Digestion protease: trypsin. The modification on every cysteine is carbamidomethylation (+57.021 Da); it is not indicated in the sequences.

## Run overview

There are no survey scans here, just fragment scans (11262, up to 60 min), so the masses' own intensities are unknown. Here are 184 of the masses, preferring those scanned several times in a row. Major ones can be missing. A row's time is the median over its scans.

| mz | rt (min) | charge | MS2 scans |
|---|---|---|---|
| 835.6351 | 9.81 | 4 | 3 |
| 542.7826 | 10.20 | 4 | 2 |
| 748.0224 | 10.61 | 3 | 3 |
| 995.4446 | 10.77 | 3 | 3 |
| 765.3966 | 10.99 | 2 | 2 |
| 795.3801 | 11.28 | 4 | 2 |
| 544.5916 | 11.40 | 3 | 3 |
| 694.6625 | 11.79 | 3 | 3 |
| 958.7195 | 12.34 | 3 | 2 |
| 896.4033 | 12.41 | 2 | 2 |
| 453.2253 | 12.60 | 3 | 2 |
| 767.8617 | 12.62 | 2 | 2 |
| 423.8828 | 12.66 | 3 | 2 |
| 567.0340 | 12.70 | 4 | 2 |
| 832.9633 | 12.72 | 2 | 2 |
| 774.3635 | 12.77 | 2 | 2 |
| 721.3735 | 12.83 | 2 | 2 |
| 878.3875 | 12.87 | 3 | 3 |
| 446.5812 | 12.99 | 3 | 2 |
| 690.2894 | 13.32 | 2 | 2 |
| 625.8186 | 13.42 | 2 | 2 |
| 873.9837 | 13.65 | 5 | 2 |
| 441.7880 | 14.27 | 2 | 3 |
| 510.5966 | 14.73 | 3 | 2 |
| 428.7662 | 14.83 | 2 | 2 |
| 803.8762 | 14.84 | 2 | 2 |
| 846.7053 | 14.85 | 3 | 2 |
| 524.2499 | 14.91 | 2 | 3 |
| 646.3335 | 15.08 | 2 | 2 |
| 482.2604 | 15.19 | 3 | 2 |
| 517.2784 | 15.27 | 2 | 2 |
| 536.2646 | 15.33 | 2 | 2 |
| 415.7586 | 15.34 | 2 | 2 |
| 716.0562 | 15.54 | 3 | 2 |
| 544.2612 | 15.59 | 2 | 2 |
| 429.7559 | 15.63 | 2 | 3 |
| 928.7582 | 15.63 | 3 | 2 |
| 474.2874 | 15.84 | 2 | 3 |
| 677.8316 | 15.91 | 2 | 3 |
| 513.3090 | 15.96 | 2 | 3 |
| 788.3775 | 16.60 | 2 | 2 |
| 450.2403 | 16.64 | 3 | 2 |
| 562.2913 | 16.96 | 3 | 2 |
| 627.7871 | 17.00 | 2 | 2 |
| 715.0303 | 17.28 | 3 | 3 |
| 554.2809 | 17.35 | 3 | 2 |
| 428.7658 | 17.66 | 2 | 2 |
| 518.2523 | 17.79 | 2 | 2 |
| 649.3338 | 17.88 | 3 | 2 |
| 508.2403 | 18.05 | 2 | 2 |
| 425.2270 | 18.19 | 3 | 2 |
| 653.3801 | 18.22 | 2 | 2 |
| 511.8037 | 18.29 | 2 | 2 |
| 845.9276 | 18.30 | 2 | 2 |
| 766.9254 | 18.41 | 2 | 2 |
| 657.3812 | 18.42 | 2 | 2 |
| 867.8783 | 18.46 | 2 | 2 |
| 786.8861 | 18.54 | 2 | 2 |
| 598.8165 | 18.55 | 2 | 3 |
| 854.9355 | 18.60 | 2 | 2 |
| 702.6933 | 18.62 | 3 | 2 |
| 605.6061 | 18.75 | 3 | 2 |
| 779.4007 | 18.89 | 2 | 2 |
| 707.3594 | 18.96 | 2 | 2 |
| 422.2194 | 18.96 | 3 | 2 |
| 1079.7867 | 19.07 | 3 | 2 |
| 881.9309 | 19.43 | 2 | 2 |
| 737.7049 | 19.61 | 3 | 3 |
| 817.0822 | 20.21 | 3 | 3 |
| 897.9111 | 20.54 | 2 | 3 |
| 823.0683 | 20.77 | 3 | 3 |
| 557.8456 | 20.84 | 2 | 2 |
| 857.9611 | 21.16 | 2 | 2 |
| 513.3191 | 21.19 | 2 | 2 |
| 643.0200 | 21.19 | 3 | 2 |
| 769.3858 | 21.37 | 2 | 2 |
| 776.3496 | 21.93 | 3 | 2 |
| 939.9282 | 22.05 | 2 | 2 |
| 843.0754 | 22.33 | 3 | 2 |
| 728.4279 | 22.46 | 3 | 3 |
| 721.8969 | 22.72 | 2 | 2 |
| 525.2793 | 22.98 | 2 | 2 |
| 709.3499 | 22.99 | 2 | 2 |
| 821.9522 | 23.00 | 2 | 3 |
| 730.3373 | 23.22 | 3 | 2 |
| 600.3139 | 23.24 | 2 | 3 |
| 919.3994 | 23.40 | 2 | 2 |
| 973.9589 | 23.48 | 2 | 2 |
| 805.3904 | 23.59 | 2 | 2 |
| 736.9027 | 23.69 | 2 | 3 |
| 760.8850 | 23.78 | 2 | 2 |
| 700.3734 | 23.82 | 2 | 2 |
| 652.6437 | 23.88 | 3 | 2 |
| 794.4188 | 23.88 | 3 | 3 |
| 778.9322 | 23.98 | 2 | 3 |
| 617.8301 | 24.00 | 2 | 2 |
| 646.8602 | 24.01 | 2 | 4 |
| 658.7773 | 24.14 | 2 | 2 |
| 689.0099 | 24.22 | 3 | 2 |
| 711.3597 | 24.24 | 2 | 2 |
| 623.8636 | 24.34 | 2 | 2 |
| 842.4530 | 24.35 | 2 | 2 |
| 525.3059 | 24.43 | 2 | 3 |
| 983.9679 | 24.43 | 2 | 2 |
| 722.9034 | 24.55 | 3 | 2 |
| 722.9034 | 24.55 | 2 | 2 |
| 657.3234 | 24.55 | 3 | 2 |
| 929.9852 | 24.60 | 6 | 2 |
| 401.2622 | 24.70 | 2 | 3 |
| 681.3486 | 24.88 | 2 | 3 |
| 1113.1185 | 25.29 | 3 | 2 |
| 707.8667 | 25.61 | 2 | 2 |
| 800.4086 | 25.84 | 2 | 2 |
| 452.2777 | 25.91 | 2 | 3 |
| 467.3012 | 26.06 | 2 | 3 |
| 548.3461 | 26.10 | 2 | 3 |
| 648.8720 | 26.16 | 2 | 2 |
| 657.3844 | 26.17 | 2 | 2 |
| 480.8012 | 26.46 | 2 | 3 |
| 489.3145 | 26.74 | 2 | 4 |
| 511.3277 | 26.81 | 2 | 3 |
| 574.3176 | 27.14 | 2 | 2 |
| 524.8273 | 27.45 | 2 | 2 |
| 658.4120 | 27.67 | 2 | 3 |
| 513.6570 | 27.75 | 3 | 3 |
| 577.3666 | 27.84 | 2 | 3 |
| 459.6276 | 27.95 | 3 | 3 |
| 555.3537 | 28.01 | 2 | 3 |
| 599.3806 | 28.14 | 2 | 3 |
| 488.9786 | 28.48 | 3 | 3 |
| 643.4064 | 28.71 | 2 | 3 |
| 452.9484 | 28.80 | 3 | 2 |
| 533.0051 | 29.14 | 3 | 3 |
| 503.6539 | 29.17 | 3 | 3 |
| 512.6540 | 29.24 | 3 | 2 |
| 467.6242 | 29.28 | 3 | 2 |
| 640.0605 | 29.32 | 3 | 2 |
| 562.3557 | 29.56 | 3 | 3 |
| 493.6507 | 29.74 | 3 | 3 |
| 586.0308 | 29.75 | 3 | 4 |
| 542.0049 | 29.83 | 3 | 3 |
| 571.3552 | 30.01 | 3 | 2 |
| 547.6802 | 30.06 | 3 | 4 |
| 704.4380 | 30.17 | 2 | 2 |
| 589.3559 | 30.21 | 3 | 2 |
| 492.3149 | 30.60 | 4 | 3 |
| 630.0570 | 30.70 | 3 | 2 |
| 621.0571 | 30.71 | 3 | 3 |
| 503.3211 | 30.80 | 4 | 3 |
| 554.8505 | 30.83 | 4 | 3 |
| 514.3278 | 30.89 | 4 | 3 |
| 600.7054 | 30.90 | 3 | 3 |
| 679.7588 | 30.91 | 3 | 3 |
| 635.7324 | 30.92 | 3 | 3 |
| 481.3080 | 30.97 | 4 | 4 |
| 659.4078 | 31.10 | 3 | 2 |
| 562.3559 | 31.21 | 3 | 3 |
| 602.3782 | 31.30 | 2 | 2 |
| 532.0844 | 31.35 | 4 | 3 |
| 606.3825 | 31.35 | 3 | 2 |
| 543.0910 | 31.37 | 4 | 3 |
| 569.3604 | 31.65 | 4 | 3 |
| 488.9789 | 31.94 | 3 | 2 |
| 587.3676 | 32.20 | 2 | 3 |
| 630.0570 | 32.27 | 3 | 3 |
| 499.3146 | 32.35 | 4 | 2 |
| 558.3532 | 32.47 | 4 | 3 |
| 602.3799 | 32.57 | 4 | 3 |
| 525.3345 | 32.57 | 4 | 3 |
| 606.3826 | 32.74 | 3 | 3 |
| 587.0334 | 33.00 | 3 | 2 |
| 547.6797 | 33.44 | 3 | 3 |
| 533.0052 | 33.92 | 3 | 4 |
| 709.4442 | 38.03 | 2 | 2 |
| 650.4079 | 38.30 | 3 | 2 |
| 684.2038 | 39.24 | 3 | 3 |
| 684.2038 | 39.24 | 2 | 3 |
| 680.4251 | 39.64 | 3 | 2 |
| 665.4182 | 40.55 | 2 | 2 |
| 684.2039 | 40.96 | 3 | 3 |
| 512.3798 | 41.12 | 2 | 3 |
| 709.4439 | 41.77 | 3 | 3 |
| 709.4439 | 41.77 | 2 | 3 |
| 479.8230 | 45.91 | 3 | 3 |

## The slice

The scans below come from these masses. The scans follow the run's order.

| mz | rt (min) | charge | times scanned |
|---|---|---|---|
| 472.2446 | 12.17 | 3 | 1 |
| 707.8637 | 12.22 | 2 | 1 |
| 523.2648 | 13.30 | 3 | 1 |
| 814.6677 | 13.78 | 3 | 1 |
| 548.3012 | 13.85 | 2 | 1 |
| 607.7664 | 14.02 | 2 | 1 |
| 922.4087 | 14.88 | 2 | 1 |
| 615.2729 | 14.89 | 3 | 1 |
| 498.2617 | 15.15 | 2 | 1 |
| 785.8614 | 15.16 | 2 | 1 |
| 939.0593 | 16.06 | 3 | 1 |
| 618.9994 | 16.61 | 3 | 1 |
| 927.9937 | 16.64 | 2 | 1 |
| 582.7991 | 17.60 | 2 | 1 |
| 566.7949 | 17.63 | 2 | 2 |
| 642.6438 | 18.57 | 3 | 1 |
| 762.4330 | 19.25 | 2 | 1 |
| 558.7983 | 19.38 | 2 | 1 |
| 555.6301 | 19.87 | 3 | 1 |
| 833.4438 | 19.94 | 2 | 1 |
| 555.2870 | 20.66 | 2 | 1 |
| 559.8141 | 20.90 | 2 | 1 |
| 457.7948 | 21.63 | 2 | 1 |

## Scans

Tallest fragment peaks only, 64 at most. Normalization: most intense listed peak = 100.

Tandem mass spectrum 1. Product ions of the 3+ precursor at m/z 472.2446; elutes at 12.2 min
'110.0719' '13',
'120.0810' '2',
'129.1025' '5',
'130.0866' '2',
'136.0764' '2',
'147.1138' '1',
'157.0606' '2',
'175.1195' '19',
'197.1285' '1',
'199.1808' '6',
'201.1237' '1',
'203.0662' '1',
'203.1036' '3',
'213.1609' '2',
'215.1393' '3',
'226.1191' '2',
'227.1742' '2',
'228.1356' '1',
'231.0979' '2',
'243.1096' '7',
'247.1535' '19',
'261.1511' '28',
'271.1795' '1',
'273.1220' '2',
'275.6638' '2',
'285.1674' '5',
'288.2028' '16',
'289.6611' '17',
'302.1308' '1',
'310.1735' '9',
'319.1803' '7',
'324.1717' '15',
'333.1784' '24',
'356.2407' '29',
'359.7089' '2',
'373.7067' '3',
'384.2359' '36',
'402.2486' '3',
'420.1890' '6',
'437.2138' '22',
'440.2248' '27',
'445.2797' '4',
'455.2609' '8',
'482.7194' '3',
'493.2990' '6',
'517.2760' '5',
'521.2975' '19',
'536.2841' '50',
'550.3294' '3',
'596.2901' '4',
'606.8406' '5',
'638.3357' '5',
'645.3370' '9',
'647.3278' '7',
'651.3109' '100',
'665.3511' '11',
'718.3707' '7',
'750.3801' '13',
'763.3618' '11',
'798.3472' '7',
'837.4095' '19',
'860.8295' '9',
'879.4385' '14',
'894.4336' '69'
Explained peaks: [(651.3109, "y5"), (894.4336, "y8"), (536.2841, "y4"), (384.2359, "b3"), (356.2407, "a3"), (261.1511, "b4^2"), (440.2248, "b8^2"), (333.1784, "b6^2"), (437.2138, "y3"), (837.4095, "y7"), (175.1195, "y1"), (521.2975, "b4"), (289.6611, "b5^2"), (324.1717, "b6-H2O^2"), (879.4385, "b8"), (750.3801, "y6"), (110.0719, "H immonium"), (665.3511, "b6"), (420.1890, "y3-NH3"), (493.2990, "a4"), (285.1674, "b2"), (373.7067, "b7-H2O^2"), (120.0810, "F immonium"), (273.1220, "y2-NH3"), (228.1356, "int(QV)")]
Candidate peptides:
1. RQVHGSVDVFDR: 99%

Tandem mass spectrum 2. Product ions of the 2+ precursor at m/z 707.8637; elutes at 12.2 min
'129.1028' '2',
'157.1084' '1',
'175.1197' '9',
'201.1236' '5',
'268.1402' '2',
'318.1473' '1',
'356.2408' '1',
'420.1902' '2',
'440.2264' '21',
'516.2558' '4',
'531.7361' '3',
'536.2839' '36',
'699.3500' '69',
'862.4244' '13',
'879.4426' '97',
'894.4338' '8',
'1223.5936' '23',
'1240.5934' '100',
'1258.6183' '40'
The same neutral mass as scan 1, in a different charge state and at about the same time. Shared peaks include that scan's b8, b8^2, y1, y4 and y8.
Explained peaks: [(879.4426, "b8"), (699.3500, "p-NH3^2"), (1258.6183, "y11"), (536.2839, "y4"), (1223.5936, "b11-NH3"), (440.2264, "b8^2"), (862.4244, "b8-NH3"), (175.1197, "y1"), (894.4338, "y8"), (516.2558, "y9^2"), (420.1902, "y3-NH3"), (268.1402, "b2-NH3"), (356.2408, "a3"), (157.1084, "y1-H2O")]
Candidate peptides:
1. RQVHGSVDVFDR: 90%

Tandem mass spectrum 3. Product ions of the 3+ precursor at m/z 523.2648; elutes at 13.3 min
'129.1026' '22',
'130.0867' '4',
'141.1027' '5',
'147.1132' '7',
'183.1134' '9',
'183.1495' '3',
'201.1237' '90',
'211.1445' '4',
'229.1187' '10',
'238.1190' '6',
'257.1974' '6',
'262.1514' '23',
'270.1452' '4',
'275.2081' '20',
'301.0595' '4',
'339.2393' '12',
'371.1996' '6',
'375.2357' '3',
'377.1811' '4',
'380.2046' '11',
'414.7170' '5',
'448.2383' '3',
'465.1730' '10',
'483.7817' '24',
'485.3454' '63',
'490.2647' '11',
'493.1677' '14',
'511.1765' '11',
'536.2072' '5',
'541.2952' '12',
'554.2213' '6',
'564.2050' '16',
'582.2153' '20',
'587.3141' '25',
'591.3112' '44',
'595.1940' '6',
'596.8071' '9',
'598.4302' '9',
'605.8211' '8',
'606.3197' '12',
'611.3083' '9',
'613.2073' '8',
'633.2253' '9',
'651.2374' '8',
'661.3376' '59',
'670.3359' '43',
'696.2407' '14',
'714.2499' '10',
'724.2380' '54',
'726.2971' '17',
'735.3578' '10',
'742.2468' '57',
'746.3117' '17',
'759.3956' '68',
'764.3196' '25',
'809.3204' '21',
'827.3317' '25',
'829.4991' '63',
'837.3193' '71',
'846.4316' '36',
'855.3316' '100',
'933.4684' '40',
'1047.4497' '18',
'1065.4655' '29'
Explained peaks: [(201.1237, "a2"), (829.4991, "y7"), (485.3454, "y4"), (661.3376, "y11-H2O^2"), (670.3359, "y11^2"), (483.7817, "y8^2"), (129.1026, "y1-H2O"), (275.2081, "y2"), (541.2952, "y9^2"), (339.2393, "int(PIK)"), (511.1765, "int(EEDH)"), (229.1187, "b2"), (598.4302, "y5"), (596.8071, "y10-H2O^2"), (605.8211, "y10^2"), (147.1132, "y1"), (257.1974, "y2-H2O"), (130.0867, "y1-NH3")]
Candidate peptides:
1. DLEEDHACIPIKK: 99%

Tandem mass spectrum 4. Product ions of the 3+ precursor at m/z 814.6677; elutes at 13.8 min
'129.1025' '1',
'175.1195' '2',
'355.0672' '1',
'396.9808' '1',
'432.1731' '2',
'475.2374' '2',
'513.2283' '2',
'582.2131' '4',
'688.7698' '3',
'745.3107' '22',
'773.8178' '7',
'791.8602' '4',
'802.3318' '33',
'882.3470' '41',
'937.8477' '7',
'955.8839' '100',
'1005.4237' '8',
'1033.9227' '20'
Explained peaks: [(955.8839, "y16^2"), (882.3470, "y15^2"), (802.3318, "y14^2"), (745.3107, "y12^2"), (1033.9227, "y18^2"), (1005.4237, "y17^2"), (773.8178, "y13^2"), (582.2131, "y4"), (432.1731, "b5"), (513.2283, "b6-H2O"), (175.1195, "y1")]
Candidate peptides:
1. SGETGVFCGGPPPESERDCCSR selected as M+1: 90%

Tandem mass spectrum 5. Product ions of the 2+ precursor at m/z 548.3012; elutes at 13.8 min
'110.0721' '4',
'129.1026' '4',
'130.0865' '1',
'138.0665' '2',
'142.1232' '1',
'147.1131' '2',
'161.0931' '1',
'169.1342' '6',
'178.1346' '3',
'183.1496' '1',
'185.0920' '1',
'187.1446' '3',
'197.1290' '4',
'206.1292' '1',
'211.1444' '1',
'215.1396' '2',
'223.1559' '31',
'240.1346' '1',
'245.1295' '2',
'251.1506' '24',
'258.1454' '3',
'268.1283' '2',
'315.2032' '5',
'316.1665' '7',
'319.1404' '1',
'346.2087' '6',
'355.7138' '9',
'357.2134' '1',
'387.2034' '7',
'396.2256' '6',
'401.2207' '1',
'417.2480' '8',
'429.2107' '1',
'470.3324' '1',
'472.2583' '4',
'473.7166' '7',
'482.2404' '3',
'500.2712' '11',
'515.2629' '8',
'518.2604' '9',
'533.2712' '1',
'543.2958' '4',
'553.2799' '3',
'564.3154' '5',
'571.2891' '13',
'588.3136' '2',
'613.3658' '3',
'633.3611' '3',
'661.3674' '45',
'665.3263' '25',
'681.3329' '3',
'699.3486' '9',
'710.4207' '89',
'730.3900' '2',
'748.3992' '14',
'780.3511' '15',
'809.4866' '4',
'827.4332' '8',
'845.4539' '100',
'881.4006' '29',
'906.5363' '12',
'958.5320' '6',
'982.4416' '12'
Explained peaks: [(845.4539, "y8"), (661.3674, "y6"), (223.1559, "a2"), (251.1506, "b2"), (748.3992, "y7"), (571.2891, "int(PSPFAA)"), (417.2480, "y4"), (515.2629, "int(PFAAQ)"), (387.2034, "int(PFAA)"), (316.1665, "int(PFA)"), (958.5320, "y9"), (346.2087, "y3"), (564.3154, "y5"), (110.0721, "H immonium"), (129.1026, "y1-H2O"), (258.1454, "y2-NH3"), (730.3900, "y7-H2O"), (245.1295, "int(PF)"), (147.1131, "y1"), (429.2107, "int(PSPF)"), (183.1496, "int(LP-CO)"), (211.1444, "int(LP)"), (185.0920, "int(PS)"), (130.0865, "y1-NH3")]
Candidate peptides:
1. HLPSPFAAQK: 99%
Likely co-fragmented peptide: LTTDFGNAEK (2+), giving b2 215.1396, y5 518.2604, y6 665.3263, y7 780.3511, y8 881.4006

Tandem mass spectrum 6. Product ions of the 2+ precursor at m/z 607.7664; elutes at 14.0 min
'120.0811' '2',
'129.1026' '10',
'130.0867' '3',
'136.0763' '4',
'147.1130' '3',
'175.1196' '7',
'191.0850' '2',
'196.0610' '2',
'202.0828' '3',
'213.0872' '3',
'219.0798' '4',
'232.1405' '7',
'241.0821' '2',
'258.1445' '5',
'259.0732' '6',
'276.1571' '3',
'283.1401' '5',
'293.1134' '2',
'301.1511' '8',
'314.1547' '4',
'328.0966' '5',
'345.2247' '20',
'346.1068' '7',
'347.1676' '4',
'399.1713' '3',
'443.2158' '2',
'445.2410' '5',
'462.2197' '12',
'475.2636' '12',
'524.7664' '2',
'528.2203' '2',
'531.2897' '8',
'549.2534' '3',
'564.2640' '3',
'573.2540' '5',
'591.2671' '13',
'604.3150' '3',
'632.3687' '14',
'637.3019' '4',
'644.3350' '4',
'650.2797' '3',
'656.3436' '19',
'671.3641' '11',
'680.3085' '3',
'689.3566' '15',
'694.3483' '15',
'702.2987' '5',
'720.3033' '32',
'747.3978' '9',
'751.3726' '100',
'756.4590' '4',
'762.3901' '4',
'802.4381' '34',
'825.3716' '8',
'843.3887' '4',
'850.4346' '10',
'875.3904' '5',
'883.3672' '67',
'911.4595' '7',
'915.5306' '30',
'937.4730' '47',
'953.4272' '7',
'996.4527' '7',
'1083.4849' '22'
Explained peaks: [(883.3672, "y7"), (720.3033, "y6"), (1083.4849, "y9"), (591.2671, "y5"), (462.2197, "y4"), (129.1026, "y1-H2O"), (996.4527, "y8"), (573.2540, "y5-H2O"), (258.1445, "y2-H2O"), (702.2987, "y6-H2O"), (219.0798, "b2"), (314.1547, "b3-H2O"), (136.0763, "Y immonium"), (147.1130, "y1"), (276.1571, "y2"), (130.0867, "y1-NH3"), (191.0850, "a2")]
Candidate peptides:
1. MSIYEEGEEK: 99%

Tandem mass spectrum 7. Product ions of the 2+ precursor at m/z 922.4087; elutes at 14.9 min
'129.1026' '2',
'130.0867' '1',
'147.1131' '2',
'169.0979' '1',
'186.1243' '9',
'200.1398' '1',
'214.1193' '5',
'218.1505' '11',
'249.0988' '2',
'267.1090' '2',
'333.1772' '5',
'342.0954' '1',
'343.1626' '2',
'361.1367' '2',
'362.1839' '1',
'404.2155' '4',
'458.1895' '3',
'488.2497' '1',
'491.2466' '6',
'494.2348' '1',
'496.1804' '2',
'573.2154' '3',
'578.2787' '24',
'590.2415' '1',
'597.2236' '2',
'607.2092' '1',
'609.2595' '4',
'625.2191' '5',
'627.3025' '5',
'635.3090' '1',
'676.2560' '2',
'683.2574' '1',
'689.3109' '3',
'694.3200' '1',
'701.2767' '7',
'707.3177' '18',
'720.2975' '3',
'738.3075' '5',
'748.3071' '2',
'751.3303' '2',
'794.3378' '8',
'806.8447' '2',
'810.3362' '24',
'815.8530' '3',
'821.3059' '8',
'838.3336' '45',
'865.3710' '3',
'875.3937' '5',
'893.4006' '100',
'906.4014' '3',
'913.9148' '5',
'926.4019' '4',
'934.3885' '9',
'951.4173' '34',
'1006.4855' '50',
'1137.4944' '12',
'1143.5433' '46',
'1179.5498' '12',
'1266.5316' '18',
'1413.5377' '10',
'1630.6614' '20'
Explained peaks: [(893.4006, "y8"), (1006.4855, "y9"), (1143.5433, "y10"), (838.3336, "b7"), (951.4173, "b8"), (578.2787, "y6"), (810.3362, "a7"), (707.3177, "y7"), (1266.5316, "b10"), (1137.4944, "b9"), (218.1505, "y2"), (186.1243, "a2"), (934.3885, "b8-NH3"), (821.3059, "b7-NH3"), (701.2767, "b6"), (491.2466, "y5"), (214.1193, "b2"), (627.3025, "y11-H2O^2"), (333.1772, "y3"), (875.3937, "y8-H2O"), (404.2155, "y4"), (815.8530, "y14^2"), (573.2154, "b5"), (458.1895, "b4"), (689.3109, "y7-H2O"), (361.1367, "int(SSAD)"), (343.1626, "b3"), (129.1026, "y1-H2O"), (147.1131, "y1"), (751.3303, "y13^2"), (806.8447, "y14-H2O^2"), (496.1804, "int(DDQH)"), (683.2574, "b6-H2O"), (130.0867, "y1-NH3"), (200.1398, "y2-H2O"), (494.2348, "int(DQHI)")]
Candidate peptides:
1. NVEDDQHIWESSADAK: 99%

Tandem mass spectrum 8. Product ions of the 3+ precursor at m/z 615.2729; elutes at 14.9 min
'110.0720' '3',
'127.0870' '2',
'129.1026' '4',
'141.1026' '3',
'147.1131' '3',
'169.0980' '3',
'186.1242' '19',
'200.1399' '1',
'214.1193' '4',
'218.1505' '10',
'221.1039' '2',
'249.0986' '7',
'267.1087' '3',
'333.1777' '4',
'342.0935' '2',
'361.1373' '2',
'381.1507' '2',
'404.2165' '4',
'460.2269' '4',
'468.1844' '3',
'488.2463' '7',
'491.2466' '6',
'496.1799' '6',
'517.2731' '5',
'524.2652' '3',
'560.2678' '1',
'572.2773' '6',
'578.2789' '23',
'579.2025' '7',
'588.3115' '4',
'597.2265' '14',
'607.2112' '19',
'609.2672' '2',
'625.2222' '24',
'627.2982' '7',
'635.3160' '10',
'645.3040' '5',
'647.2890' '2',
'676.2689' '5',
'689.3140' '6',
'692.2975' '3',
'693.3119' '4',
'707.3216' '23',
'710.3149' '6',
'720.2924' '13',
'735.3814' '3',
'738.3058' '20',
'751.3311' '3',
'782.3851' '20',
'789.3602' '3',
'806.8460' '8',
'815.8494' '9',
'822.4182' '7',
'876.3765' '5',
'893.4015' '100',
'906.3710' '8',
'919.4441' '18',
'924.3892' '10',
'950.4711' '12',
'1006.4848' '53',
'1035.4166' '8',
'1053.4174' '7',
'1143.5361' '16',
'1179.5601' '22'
The same neutral mass as scan 7, at another charge and at about the same time. Recurring here: that scan's y5, y6, y7, y8, y9, y10, y13^2 and y14^2.
Explained peaks: [(893.4015, "y8"), (1006.4848, "y9"), (707.3216, "y7"), (578.2789, "y6"), (186.1242, "a2"), (1143.5361, "y10"), (218.1505, "y2"), (815.8494, "y14^2"), (806.8460, "y14-H2O^2"), (627.2982, "y11-H2O^2"), (572.2773, "y10^2"), (496.1799, "int(DDQH)"), (491.2466, "y5"), (689.3140, "y7-H2O"), (876.3765, "y8-NH3"), (333.1777, "y3"), (214.1193, "b2"), (129.1026, "y1-H2O"), (404.2165, "y4"), (110.0720, "H immonium"), (751.3311, "y13^2"), (147.1131, "y1"), (609.2672, "p-H2O^3"), (381.1507, "int(DQH)"), (361.1373, "int(SSAD)"), (560.2678, "y6-H2O"), (200.1399, "y2-H2O")]
Candidate peptides:
1. NVEDDQHIWESSADAK: 99%

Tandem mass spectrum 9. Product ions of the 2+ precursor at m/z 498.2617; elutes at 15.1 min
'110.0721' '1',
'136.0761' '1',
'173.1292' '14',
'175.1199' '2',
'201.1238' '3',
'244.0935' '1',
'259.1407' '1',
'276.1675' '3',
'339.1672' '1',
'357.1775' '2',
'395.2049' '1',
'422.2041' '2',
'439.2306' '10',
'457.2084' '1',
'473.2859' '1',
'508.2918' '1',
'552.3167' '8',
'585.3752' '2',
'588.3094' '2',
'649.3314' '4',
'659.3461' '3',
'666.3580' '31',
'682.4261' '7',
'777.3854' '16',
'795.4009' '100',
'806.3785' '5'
Explained peaks: [(795.4009, "y6"), (666.3580, "y5"), (777.3854, "y6-H2O"), (173.1292, "a2"), (439.2306, "y3"), (552.3167, "y4"), (649.3314, "y5-NH3"), (201.1238, "b2"), (276.1675, "y2"), (357.1775, "int(IEN)"), (422.2041, "y3-NH3"), (175.1199, "y1"), (244.0935, "int(EN)"), (136.0761, "Y immonium"), (259.1407, "y2-NH3"), (339.1672, "int(IEN-H2O)")]
Candidate peptides:
1. SIENLYTR: 99%
Likely co-fragmented peptide: HGSIIYHPSLLPR (3+), giving b4 395.2049, b5 508.2918, y5 585.3752, y6 682.4261

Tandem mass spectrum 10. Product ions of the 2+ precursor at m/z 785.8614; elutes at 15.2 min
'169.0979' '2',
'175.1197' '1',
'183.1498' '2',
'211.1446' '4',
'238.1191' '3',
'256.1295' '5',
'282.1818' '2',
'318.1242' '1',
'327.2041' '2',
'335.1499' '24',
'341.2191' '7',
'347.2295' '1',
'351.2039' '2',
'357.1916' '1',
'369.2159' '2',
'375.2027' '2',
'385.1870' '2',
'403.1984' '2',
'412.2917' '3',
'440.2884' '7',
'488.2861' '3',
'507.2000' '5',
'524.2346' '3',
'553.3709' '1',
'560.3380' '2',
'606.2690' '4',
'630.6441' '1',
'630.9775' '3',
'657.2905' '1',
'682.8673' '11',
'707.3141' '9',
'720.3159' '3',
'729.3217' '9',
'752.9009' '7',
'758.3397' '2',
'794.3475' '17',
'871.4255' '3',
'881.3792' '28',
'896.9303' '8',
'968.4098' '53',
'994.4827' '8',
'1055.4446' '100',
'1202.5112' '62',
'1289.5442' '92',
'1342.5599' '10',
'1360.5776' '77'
Explained peaks: [(1055.4446, "y10"), (1289.5442, "y12"), (1360.5776, "y13"), (1202.5112, "y11"), (968.4098, "y9"), (881.3792, "y8"), (335.1499, "y2"), (794.3475, "y7"), (1342.5599, "y13-H2O"), (729.3217, "y14^2"), (707.3141, "y6"), (341.2191, "a4"), (507.2000, "y4"), (256.1295, "int(PAS)"), (211.1446, "b2"), (606.2690, "y5"), (720.3159, "y14-H2O^2"), (238.1191, "int(PAS-H2O)"), (169.0979, "int(PA)"), (282.1818, "b3"), (183.1498, "a2"), (369.2159, "b4"), (403.1984, "int(PASF)"), (351.2039, "b4-H2O"), (175.1197, "y1"), (318.1242, "y2-NH3")]
Candidate peptides:
1. LPASFSSSSTVGDCR: 99%

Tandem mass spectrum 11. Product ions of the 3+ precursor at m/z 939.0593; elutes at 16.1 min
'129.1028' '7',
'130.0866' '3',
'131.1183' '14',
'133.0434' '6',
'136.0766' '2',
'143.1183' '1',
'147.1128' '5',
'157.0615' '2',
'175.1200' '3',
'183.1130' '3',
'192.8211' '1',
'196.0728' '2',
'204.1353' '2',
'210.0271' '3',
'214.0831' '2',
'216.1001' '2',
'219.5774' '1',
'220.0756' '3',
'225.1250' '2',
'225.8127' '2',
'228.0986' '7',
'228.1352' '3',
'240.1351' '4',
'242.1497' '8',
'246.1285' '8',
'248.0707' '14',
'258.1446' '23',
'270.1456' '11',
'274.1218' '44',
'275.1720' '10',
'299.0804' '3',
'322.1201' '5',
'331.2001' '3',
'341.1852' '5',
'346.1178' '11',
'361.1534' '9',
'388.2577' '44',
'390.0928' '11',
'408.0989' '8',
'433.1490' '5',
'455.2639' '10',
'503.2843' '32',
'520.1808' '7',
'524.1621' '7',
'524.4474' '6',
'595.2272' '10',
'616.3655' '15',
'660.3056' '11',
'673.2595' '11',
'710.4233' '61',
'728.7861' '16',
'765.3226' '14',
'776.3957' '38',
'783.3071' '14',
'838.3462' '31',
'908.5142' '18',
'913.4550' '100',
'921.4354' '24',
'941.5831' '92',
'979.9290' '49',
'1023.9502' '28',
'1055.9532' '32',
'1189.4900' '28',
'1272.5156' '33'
Explained peaks: [(913.4550, "y7"), (388.2577, "y3"), (274.1218, "b2"), (776.3957, "y6"), (503.2843, "y4"), (258.1446, "y2-NH3"), (616.3655, "y5"), (346.1178, "int(CGQ)"), (390.0928, "int(CSC-H2O)"), (275.1720, "y2"), (361.1534, "b3"), (408.0989, "int(CSC)"), (246.1285, "a2"), (129.1028, "y1-H2O"), (133.0434, "C(cam) immonium"), (147.1128, "y1"), (433.1490, "int(SCGQ)"), (130.0866, "y1-NH3")]
Candidate peptides:
1. ICSCGQSGLLENCM(+15.99)EM(+15.99)HCIDLQK: 90%

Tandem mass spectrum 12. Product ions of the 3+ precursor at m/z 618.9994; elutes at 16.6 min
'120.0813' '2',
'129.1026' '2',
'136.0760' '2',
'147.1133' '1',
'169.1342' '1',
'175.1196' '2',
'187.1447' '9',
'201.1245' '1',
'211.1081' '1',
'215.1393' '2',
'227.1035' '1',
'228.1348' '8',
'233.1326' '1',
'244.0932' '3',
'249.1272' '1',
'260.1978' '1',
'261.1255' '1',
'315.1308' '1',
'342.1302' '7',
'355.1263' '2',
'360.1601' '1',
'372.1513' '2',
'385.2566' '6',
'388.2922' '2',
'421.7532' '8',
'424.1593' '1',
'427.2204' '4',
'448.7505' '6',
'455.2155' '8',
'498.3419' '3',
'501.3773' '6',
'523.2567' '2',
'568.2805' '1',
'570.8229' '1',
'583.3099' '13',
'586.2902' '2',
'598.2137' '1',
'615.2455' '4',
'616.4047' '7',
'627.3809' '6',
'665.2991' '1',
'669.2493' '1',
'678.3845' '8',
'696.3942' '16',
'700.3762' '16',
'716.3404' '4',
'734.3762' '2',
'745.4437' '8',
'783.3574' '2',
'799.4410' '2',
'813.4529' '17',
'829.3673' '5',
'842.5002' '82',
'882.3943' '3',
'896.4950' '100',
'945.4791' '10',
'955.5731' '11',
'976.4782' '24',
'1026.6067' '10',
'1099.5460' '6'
Explained peaks: [(842.5002, "y7"), (696.3942, "int(PEDLKI)"), (583.3099, "int(PEDLK)"), (955.5731, "y8"), (187.1447, "a2"), (421.7532, "y7^2"), (455.2155, "int(LPED)"), (745.4437, "y6"), (342.1302, "int(PED)"), (616.4047, "y5"), (501.3773, "y4"), (829.3673, "b7"), (882.3943, "b8-H2O"), (372.1513, "int(DQQ)"), (215.1393, "b2"), (586.2902, "b5"), (129.1026, "y1-H2O"), (388.2922, "y3"), (315.1308, "int(NEA)"), (568.2805, "b5-H2O"), (260.1978, "y2"), (147.1133, "y1")]
Candidate peptides:
1. TIDQQNEALPEDLKIK: 99%

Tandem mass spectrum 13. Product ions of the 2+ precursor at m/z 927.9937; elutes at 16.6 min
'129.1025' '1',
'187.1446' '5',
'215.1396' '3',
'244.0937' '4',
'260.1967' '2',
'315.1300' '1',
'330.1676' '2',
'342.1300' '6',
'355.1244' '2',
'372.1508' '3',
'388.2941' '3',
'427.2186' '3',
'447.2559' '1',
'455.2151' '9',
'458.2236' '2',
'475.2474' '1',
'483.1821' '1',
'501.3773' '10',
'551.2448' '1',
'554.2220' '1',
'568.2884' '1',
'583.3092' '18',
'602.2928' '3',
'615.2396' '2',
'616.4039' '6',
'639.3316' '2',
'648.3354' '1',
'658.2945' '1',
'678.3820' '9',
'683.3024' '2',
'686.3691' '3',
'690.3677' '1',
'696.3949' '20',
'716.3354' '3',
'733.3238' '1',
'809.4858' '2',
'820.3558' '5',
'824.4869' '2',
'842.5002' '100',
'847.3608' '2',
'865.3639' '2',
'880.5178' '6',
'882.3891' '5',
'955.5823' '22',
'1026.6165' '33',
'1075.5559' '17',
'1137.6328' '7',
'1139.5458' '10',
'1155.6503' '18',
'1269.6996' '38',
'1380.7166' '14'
Same neutral mass as scan 12, in a different charge state and at about the same time. Shared peaks include that scan's b2, y2, y3, y4, y5, y7 and y8.
Explained peaks: [(842.5002, "y7"), (1269.6996, "y11"), (1026.6165, "y9"), (955.5823, "y8"), (696.3949, "int(PEDLKI)"), (1155.6503, "y10"), (583.3092, "int(PEDLK)"), (1380.7166, "y12-NH3"), (501.3773, "y4"), (455.2151, "int(LPED)"), (342.1300, "int(PED)"), (616.4039, "y5"), (187.1446, "a2"), (882.3891, "b8-H2O"), (244.0937, "int(DQ)"), (215.1396, "b2"), (388.2941, "y3"), (372.1508, "int(DQQ)"), (458.2236, "b4"), (330.1676, "b3"), (260.1967, "y2"), (683.3024, "b6-NH3"), (824.4869, "y7-H2O"), (315.1300, "int(NEA)"), (129.1025, "y1-H2O")]
Candidate peptides:
1. TIDQQNEALPEDLKIK: 99%

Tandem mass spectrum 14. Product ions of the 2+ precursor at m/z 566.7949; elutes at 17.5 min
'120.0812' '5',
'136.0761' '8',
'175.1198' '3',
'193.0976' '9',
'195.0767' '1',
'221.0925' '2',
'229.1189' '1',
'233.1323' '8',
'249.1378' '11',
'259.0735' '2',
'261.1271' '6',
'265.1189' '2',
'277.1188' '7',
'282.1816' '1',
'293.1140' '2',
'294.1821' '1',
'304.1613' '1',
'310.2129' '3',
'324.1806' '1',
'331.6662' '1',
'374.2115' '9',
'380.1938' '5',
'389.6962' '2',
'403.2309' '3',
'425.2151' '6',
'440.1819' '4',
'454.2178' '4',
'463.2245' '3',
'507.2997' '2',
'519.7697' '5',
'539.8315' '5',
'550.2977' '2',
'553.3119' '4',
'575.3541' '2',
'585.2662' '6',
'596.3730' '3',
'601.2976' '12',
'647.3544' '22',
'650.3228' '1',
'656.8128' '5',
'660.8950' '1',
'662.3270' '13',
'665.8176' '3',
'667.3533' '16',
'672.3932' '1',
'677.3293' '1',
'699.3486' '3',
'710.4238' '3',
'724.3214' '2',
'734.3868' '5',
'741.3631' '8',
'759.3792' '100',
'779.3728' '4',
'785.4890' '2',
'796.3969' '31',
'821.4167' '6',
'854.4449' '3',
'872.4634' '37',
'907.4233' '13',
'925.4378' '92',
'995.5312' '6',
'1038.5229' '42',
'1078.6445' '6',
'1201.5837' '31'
Explained peaks: [(759.3792, "y6"), (872.4634, "y7"), (662.3270, "y5"), (374.2115, "b3"), (741.3631, "y6-H2O"), (233.1323, "a2"), (585.2662, "int(PPQFD)"), (261.1271, "b2"), (120.0812, "F immonium"), (380.1938, "y6^2"), (310.2129, "b3-CH4SO"), (854.4449, "y7-H2O"), (175.1198, "y1"), (331.6662, "y5^2")]
Candidate peptides:
1. M(+15.99)ILPPQFDR: 99%

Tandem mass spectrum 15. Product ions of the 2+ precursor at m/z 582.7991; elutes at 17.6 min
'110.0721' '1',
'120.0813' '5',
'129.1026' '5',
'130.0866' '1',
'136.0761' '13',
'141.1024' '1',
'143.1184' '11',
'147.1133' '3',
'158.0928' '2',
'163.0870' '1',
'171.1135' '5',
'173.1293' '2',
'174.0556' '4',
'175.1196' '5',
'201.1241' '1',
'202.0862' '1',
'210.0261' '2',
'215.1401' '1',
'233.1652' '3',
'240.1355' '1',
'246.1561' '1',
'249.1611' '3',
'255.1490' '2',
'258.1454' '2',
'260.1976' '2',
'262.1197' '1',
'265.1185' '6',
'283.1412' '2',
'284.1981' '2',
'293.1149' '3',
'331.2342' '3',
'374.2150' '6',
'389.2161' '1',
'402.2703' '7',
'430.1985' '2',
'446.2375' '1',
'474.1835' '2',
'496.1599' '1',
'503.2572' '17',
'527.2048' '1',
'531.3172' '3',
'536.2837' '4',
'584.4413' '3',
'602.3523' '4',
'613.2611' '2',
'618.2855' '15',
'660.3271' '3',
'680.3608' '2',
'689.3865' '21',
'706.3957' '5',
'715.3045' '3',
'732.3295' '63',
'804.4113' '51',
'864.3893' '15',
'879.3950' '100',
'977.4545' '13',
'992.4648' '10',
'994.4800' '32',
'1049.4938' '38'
Explained peaks: [(879.3950, "y7"), (732.3295, "y6"), (1049.4938, "y9"), (503.2572, "y4"), (618.2855, "y5"), (143.1184, "a2"), (992.4648, "y8"), (374.2150, "y3"), (171.1135, "b2"), (120.0813, "F immonium"), (175.1196, "y1"), (715.3045, "y6-NH3"), (660.3271, "b6"), (284.1981, "b3"), (158.0928, "y1-NH3"), (262.1197, "int(FN)")]
Candidate peptides:
1. LGLFNDEAQR selected as M+2: 99%

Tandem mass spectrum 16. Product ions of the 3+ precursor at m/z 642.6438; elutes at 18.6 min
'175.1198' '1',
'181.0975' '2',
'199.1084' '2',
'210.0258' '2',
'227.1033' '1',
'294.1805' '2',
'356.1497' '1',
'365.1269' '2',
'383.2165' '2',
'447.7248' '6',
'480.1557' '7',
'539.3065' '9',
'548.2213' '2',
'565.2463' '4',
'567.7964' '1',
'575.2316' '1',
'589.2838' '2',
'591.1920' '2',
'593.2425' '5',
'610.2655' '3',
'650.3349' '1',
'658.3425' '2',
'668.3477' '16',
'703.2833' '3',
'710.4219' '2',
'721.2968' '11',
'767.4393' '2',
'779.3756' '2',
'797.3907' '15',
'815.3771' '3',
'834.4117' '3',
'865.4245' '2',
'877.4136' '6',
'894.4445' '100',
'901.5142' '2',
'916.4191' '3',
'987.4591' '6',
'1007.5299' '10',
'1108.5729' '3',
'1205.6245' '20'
Explained peaks: [(894.4445, "y8"), (1205.6245, "y11"), (668.3477, "y6"), (797.3907, "y7"), (721.2968, "b6"), (1007.5299, "y9"), (539.3065, "y5"), (480.1557, "b4"), (447.7248, "y8^2"), (877.4136, "y8-NH3"), (593.2425, "b5"), (565.2463, "a5"), (703.2833, "b6-H2O"), (1108.5729, "y10"), (779.3756, "y7-H2O"), (365.1269, "b3"), (181.0975, "int(PT-H2O)"), (658.3425, "y12-H2O^2"), (383.2165, "y3"), (199.1084, "int(PT)"), (175.1198, "y1"), (575.2316, "b5-H2O"), (650.3349, "y6-H2O"), (227.1033, "int(PE)")]
Candidate peptides:
1. CGFDLQPTLPEEGVAHR: 99%

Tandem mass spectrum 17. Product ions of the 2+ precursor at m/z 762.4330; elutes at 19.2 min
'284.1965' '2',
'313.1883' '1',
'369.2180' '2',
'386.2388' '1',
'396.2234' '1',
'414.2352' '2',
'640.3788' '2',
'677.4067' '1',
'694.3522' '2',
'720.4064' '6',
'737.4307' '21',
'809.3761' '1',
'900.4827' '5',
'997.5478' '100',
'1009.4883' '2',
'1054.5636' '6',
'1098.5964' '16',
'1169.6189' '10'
Explained peaks: [(997.5478, "y9"), (737.4307, "y7"), (1098.5964, "y10"), (1169.6189, "y11"), (720.4064, "y7-NH3"), (900.4827, "y8"), (369.2180, "y7^2"), (284.1965, "b3"), (640.3788, "y6")]
Candidate peptides:
1. GLIAATPYPPPISAR: 99%

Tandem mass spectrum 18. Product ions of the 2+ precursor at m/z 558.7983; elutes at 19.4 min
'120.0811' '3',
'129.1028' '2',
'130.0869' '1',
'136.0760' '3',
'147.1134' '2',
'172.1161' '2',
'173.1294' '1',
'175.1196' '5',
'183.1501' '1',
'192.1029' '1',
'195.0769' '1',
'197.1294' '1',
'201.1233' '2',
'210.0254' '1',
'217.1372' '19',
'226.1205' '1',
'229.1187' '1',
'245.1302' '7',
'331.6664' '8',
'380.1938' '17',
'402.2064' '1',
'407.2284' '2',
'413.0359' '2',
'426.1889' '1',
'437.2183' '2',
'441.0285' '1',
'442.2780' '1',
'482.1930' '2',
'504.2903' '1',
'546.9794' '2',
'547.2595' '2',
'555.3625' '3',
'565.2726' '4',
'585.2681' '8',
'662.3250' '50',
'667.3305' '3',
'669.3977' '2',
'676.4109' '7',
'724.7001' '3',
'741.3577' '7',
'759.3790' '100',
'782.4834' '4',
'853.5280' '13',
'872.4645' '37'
Relative to scan 14, this peptide measures about 15.99 Da lighter. The peaks in common include scan 14's y1, y5, y5^2, y6, y6^2 and y7. Moved by the same mass: scan 14's b2 to 245.1302.
Explained peaks: [(759.3790, "y6"), (662.3250, "y5"), (872.4645, "y7"), (217.1372, "a2"), (380.1938, "y6^2"), (585.2681, "int(PPQFD)"), (331.6664, "y5^2"), (245.1302, "b2"), (175.1196, "y1"), (565.2726, "y4"), (120.0811, "F immonium"), (547.2595, "y4-H2O"), (437.2183, "y3"), (226.1205, "int(PQ)")]
Candidate peptides:
1. MILPPQFDR: 99%

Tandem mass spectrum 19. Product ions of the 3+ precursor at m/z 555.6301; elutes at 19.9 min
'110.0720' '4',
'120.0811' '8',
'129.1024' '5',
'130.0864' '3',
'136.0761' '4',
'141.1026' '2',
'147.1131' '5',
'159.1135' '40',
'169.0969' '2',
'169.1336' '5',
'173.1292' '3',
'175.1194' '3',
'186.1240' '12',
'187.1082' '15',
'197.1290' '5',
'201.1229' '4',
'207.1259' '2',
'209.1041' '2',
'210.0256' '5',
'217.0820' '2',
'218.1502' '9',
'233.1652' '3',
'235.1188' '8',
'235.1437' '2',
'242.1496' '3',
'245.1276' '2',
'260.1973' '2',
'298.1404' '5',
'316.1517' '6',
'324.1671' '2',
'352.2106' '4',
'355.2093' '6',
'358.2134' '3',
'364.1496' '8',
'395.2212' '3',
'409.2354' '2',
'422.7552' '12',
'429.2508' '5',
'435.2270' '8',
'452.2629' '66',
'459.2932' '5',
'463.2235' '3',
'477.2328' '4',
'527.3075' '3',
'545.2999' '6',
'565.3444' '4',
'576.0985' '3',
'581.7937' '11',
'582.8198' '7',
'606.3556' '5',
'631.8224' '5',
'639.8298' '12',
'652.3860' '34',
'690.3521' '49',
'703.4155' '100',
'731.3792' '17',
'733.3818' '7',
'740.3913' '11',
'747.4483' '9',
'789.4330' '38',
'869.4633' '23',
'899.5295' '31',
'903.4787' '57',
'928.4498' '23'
Explained peaks: [(452.2629, "y4"), (903.4787, "y8"), (690.3521, "y12^2"), (159.1135, "a2"), (789.4330, "y7"), (652.3860, "y6"), (731.3792, "y13-NH3^2"), (187.1082, "b2"), (639.8298, "y11^2"), (218.1502, "y2"), (364.1496, "int(TDF)"), (235.1188, "int(PH)"), (120.0811, "F immonium"), (316.1517, "int(VTD)"), (355.2093, "y3"), (129.1024, "y1-H2O"), (298.1404, "int(VTD-H2O)"), (147.1131, "y1"), (565.3444, "y5"), (201.1229, "y2-NH3"), (110.0720, "H immonium"), (477.2328, "int(TDFL)"), (395.2212, "y7^2"), (130.0864, "y1-NH3"), (217.0820, "int(TD)"), (209.1041, "int(HA)"), (169.0969, "b2-H2O"), (207.1259, "int(PH-CO)")]
Candidate peptides:
1. SVVTDFLNHSLPHAK: 99%

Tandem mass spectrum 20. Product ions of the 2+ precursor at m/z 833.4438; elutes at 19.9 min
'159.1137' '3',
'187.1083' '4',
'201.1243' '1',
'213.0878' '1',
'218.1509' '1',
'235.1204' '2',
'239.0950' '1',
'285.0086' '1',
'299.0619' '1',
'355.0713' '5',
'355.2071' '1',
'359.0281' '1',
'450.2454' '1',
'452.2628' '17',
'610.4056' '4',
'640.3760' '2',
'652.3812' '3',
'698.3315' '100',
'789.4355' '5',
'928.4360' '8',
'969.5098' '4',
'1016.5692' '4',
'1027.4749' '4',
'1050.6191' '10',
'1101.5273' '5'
Explained peaks: [(452.2628, "y4"), (789.4355, "y7"), (187.1083, "b2"), (1016.5692, "y9"), (652.3812, "y6"), (159.1137, "a2"), (201.1243, "y2-NH3"), (218.1509, "y2"), (355.2071, "y3")]
Candidate peptides:
1. SVVTDFLNHSLPHAK selected as M+1: 99%

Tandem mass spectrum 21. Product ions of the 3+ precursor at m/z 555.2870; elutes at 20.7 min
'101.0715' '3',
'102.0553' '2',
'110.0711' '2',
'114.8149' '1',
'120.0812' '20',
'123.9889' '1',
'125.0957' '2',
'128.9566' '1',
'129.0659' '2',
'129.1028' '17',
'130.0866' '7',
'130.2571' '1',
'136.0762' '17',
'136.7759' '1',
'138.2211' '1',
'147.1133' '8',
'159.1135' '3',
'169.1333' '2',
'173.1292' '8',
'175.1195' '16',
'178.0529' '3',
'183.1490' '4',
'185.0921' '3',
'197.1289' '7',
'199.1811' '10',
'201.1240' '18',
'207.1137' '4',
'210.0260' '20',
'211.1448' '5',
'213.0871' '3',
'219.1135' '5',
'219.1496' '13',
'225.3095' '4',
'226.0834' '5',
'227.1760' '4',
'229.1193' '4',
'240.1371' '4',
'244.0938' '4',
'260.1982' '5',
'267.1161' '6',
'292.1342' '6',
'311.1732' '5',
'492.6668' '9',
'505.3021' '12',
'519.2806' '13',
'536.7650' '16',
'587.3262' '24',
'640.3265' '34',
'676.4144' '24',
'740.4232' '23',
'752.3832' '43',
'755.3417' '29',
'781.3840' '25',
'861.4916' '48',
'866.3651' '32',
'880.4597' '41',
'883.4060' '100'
Explained peaks: nothing assigned
Candidate peptides: no reliable match

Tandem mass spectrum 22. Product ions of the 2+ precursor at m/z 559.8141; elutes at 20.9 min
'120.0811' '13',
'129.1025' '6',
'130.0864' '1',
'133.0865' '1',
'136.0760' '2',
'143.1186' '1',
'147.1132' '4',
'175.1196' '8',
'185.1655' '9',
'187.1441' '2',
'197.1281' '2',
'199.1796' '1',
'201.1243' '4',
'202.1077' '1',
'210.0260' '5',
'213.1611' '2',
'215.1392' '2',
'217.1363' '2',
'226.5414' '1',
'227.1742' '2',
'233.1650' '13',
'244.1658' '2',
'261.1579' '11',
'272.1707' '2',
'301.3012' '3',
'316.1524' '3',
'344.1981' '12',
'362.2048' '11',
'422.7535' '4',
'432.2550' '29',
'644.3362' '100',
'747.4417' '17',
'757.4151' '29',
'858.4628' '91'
Explained peaks: [(644.3362, "y6"), (858.4628, "y8"), (432.2550, "y4"), (757.4151, "y7"), (233.1650, "a2"), (120.0811, "F immonium"), (344.1981, "b3-H2O"), (261.1579, "b2"), (362.2048, "b3"), (175.1196, "y1"), (201.1243, "int(SL)"), (197.1281, "int(LT-H2O)"), (187.1441, "int(LT-CO)"), (215.1392, "int(LT)")]
Candidate peptides:
1. FLTLPDSLGR: 99%

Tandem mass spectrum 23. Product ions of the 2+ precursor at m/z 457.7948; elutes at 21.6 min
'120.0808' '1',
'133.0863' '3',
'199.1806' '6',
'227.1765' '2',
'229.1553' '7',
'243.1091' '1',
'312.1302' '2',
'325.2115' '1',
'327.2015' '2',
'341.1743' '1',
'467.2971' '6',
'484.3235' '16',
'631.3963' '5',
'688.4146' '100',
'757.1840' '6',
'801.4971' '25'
Explained peaks: [(688.4146, "y6"), (801.4971, "y7"), (484.3235, "y4"), (199.1806, "a2"), (467.2971, "y4-NH3"), (631.3963, "y5"), (227.1765, "b2"), (120.0808, "F immonium")]
Candidate peptides:
1. ILGFPIVR: 99%

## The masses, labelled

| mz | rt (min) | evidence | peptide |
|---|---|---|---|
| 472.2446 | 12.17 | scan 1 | RQVHGSVDVFDR |
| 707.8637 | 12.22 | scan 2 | RQVHGSVDVFDR |
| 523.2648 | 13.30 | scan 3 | DLEEDHACIPIKK |
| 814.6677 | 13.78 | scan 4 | SGETGVFCGGPPPESERDCCSR selected as M+1 |
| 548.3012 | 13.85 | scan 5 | HLPSPFAAQK |
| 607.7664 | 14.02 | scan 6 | MSIYEEGEEK |
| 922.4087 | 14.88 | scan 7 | NVEDDQHIWESSADAK |
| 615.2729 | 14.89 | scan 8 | NVEDDQHIWESSADAK |
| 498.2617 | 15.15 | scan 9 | SIENLYTR |
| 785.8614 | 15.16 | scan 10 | LPASFSSSSTVGDCR |
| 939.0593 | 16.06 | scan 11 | ICSCGQSGLLENCM(+15.99)EM(+15.99)HCIDLQK |
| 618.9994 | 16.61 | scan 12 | TIDQQNEALPEDLKIK |
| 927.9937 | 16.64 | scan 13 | TIDQQNEALPEDLKIK |
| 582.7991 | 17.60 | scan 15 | LGLFNDEAQR selected as M+2 |
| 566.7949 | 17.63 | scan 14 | M(+15.99)ILPPQFDR |
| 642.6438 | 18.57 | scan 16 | CGFDLQPTLPEEGVAHR |
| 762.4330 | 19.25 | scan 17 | GLIAATPYPPPISAR |
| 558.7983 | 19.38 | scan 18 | MILPPQFDR |
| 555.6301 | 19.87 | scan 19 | SVVTDFLNHSLPHAK |
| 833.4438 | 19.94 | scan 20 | SVVTDFLNHSLPHAK selected as M+1 |
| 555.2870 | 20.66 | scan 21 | no label |
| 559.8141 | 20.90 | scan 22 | FLTLPDSLGR |
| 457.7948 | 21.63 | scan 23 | ILGFPIVR |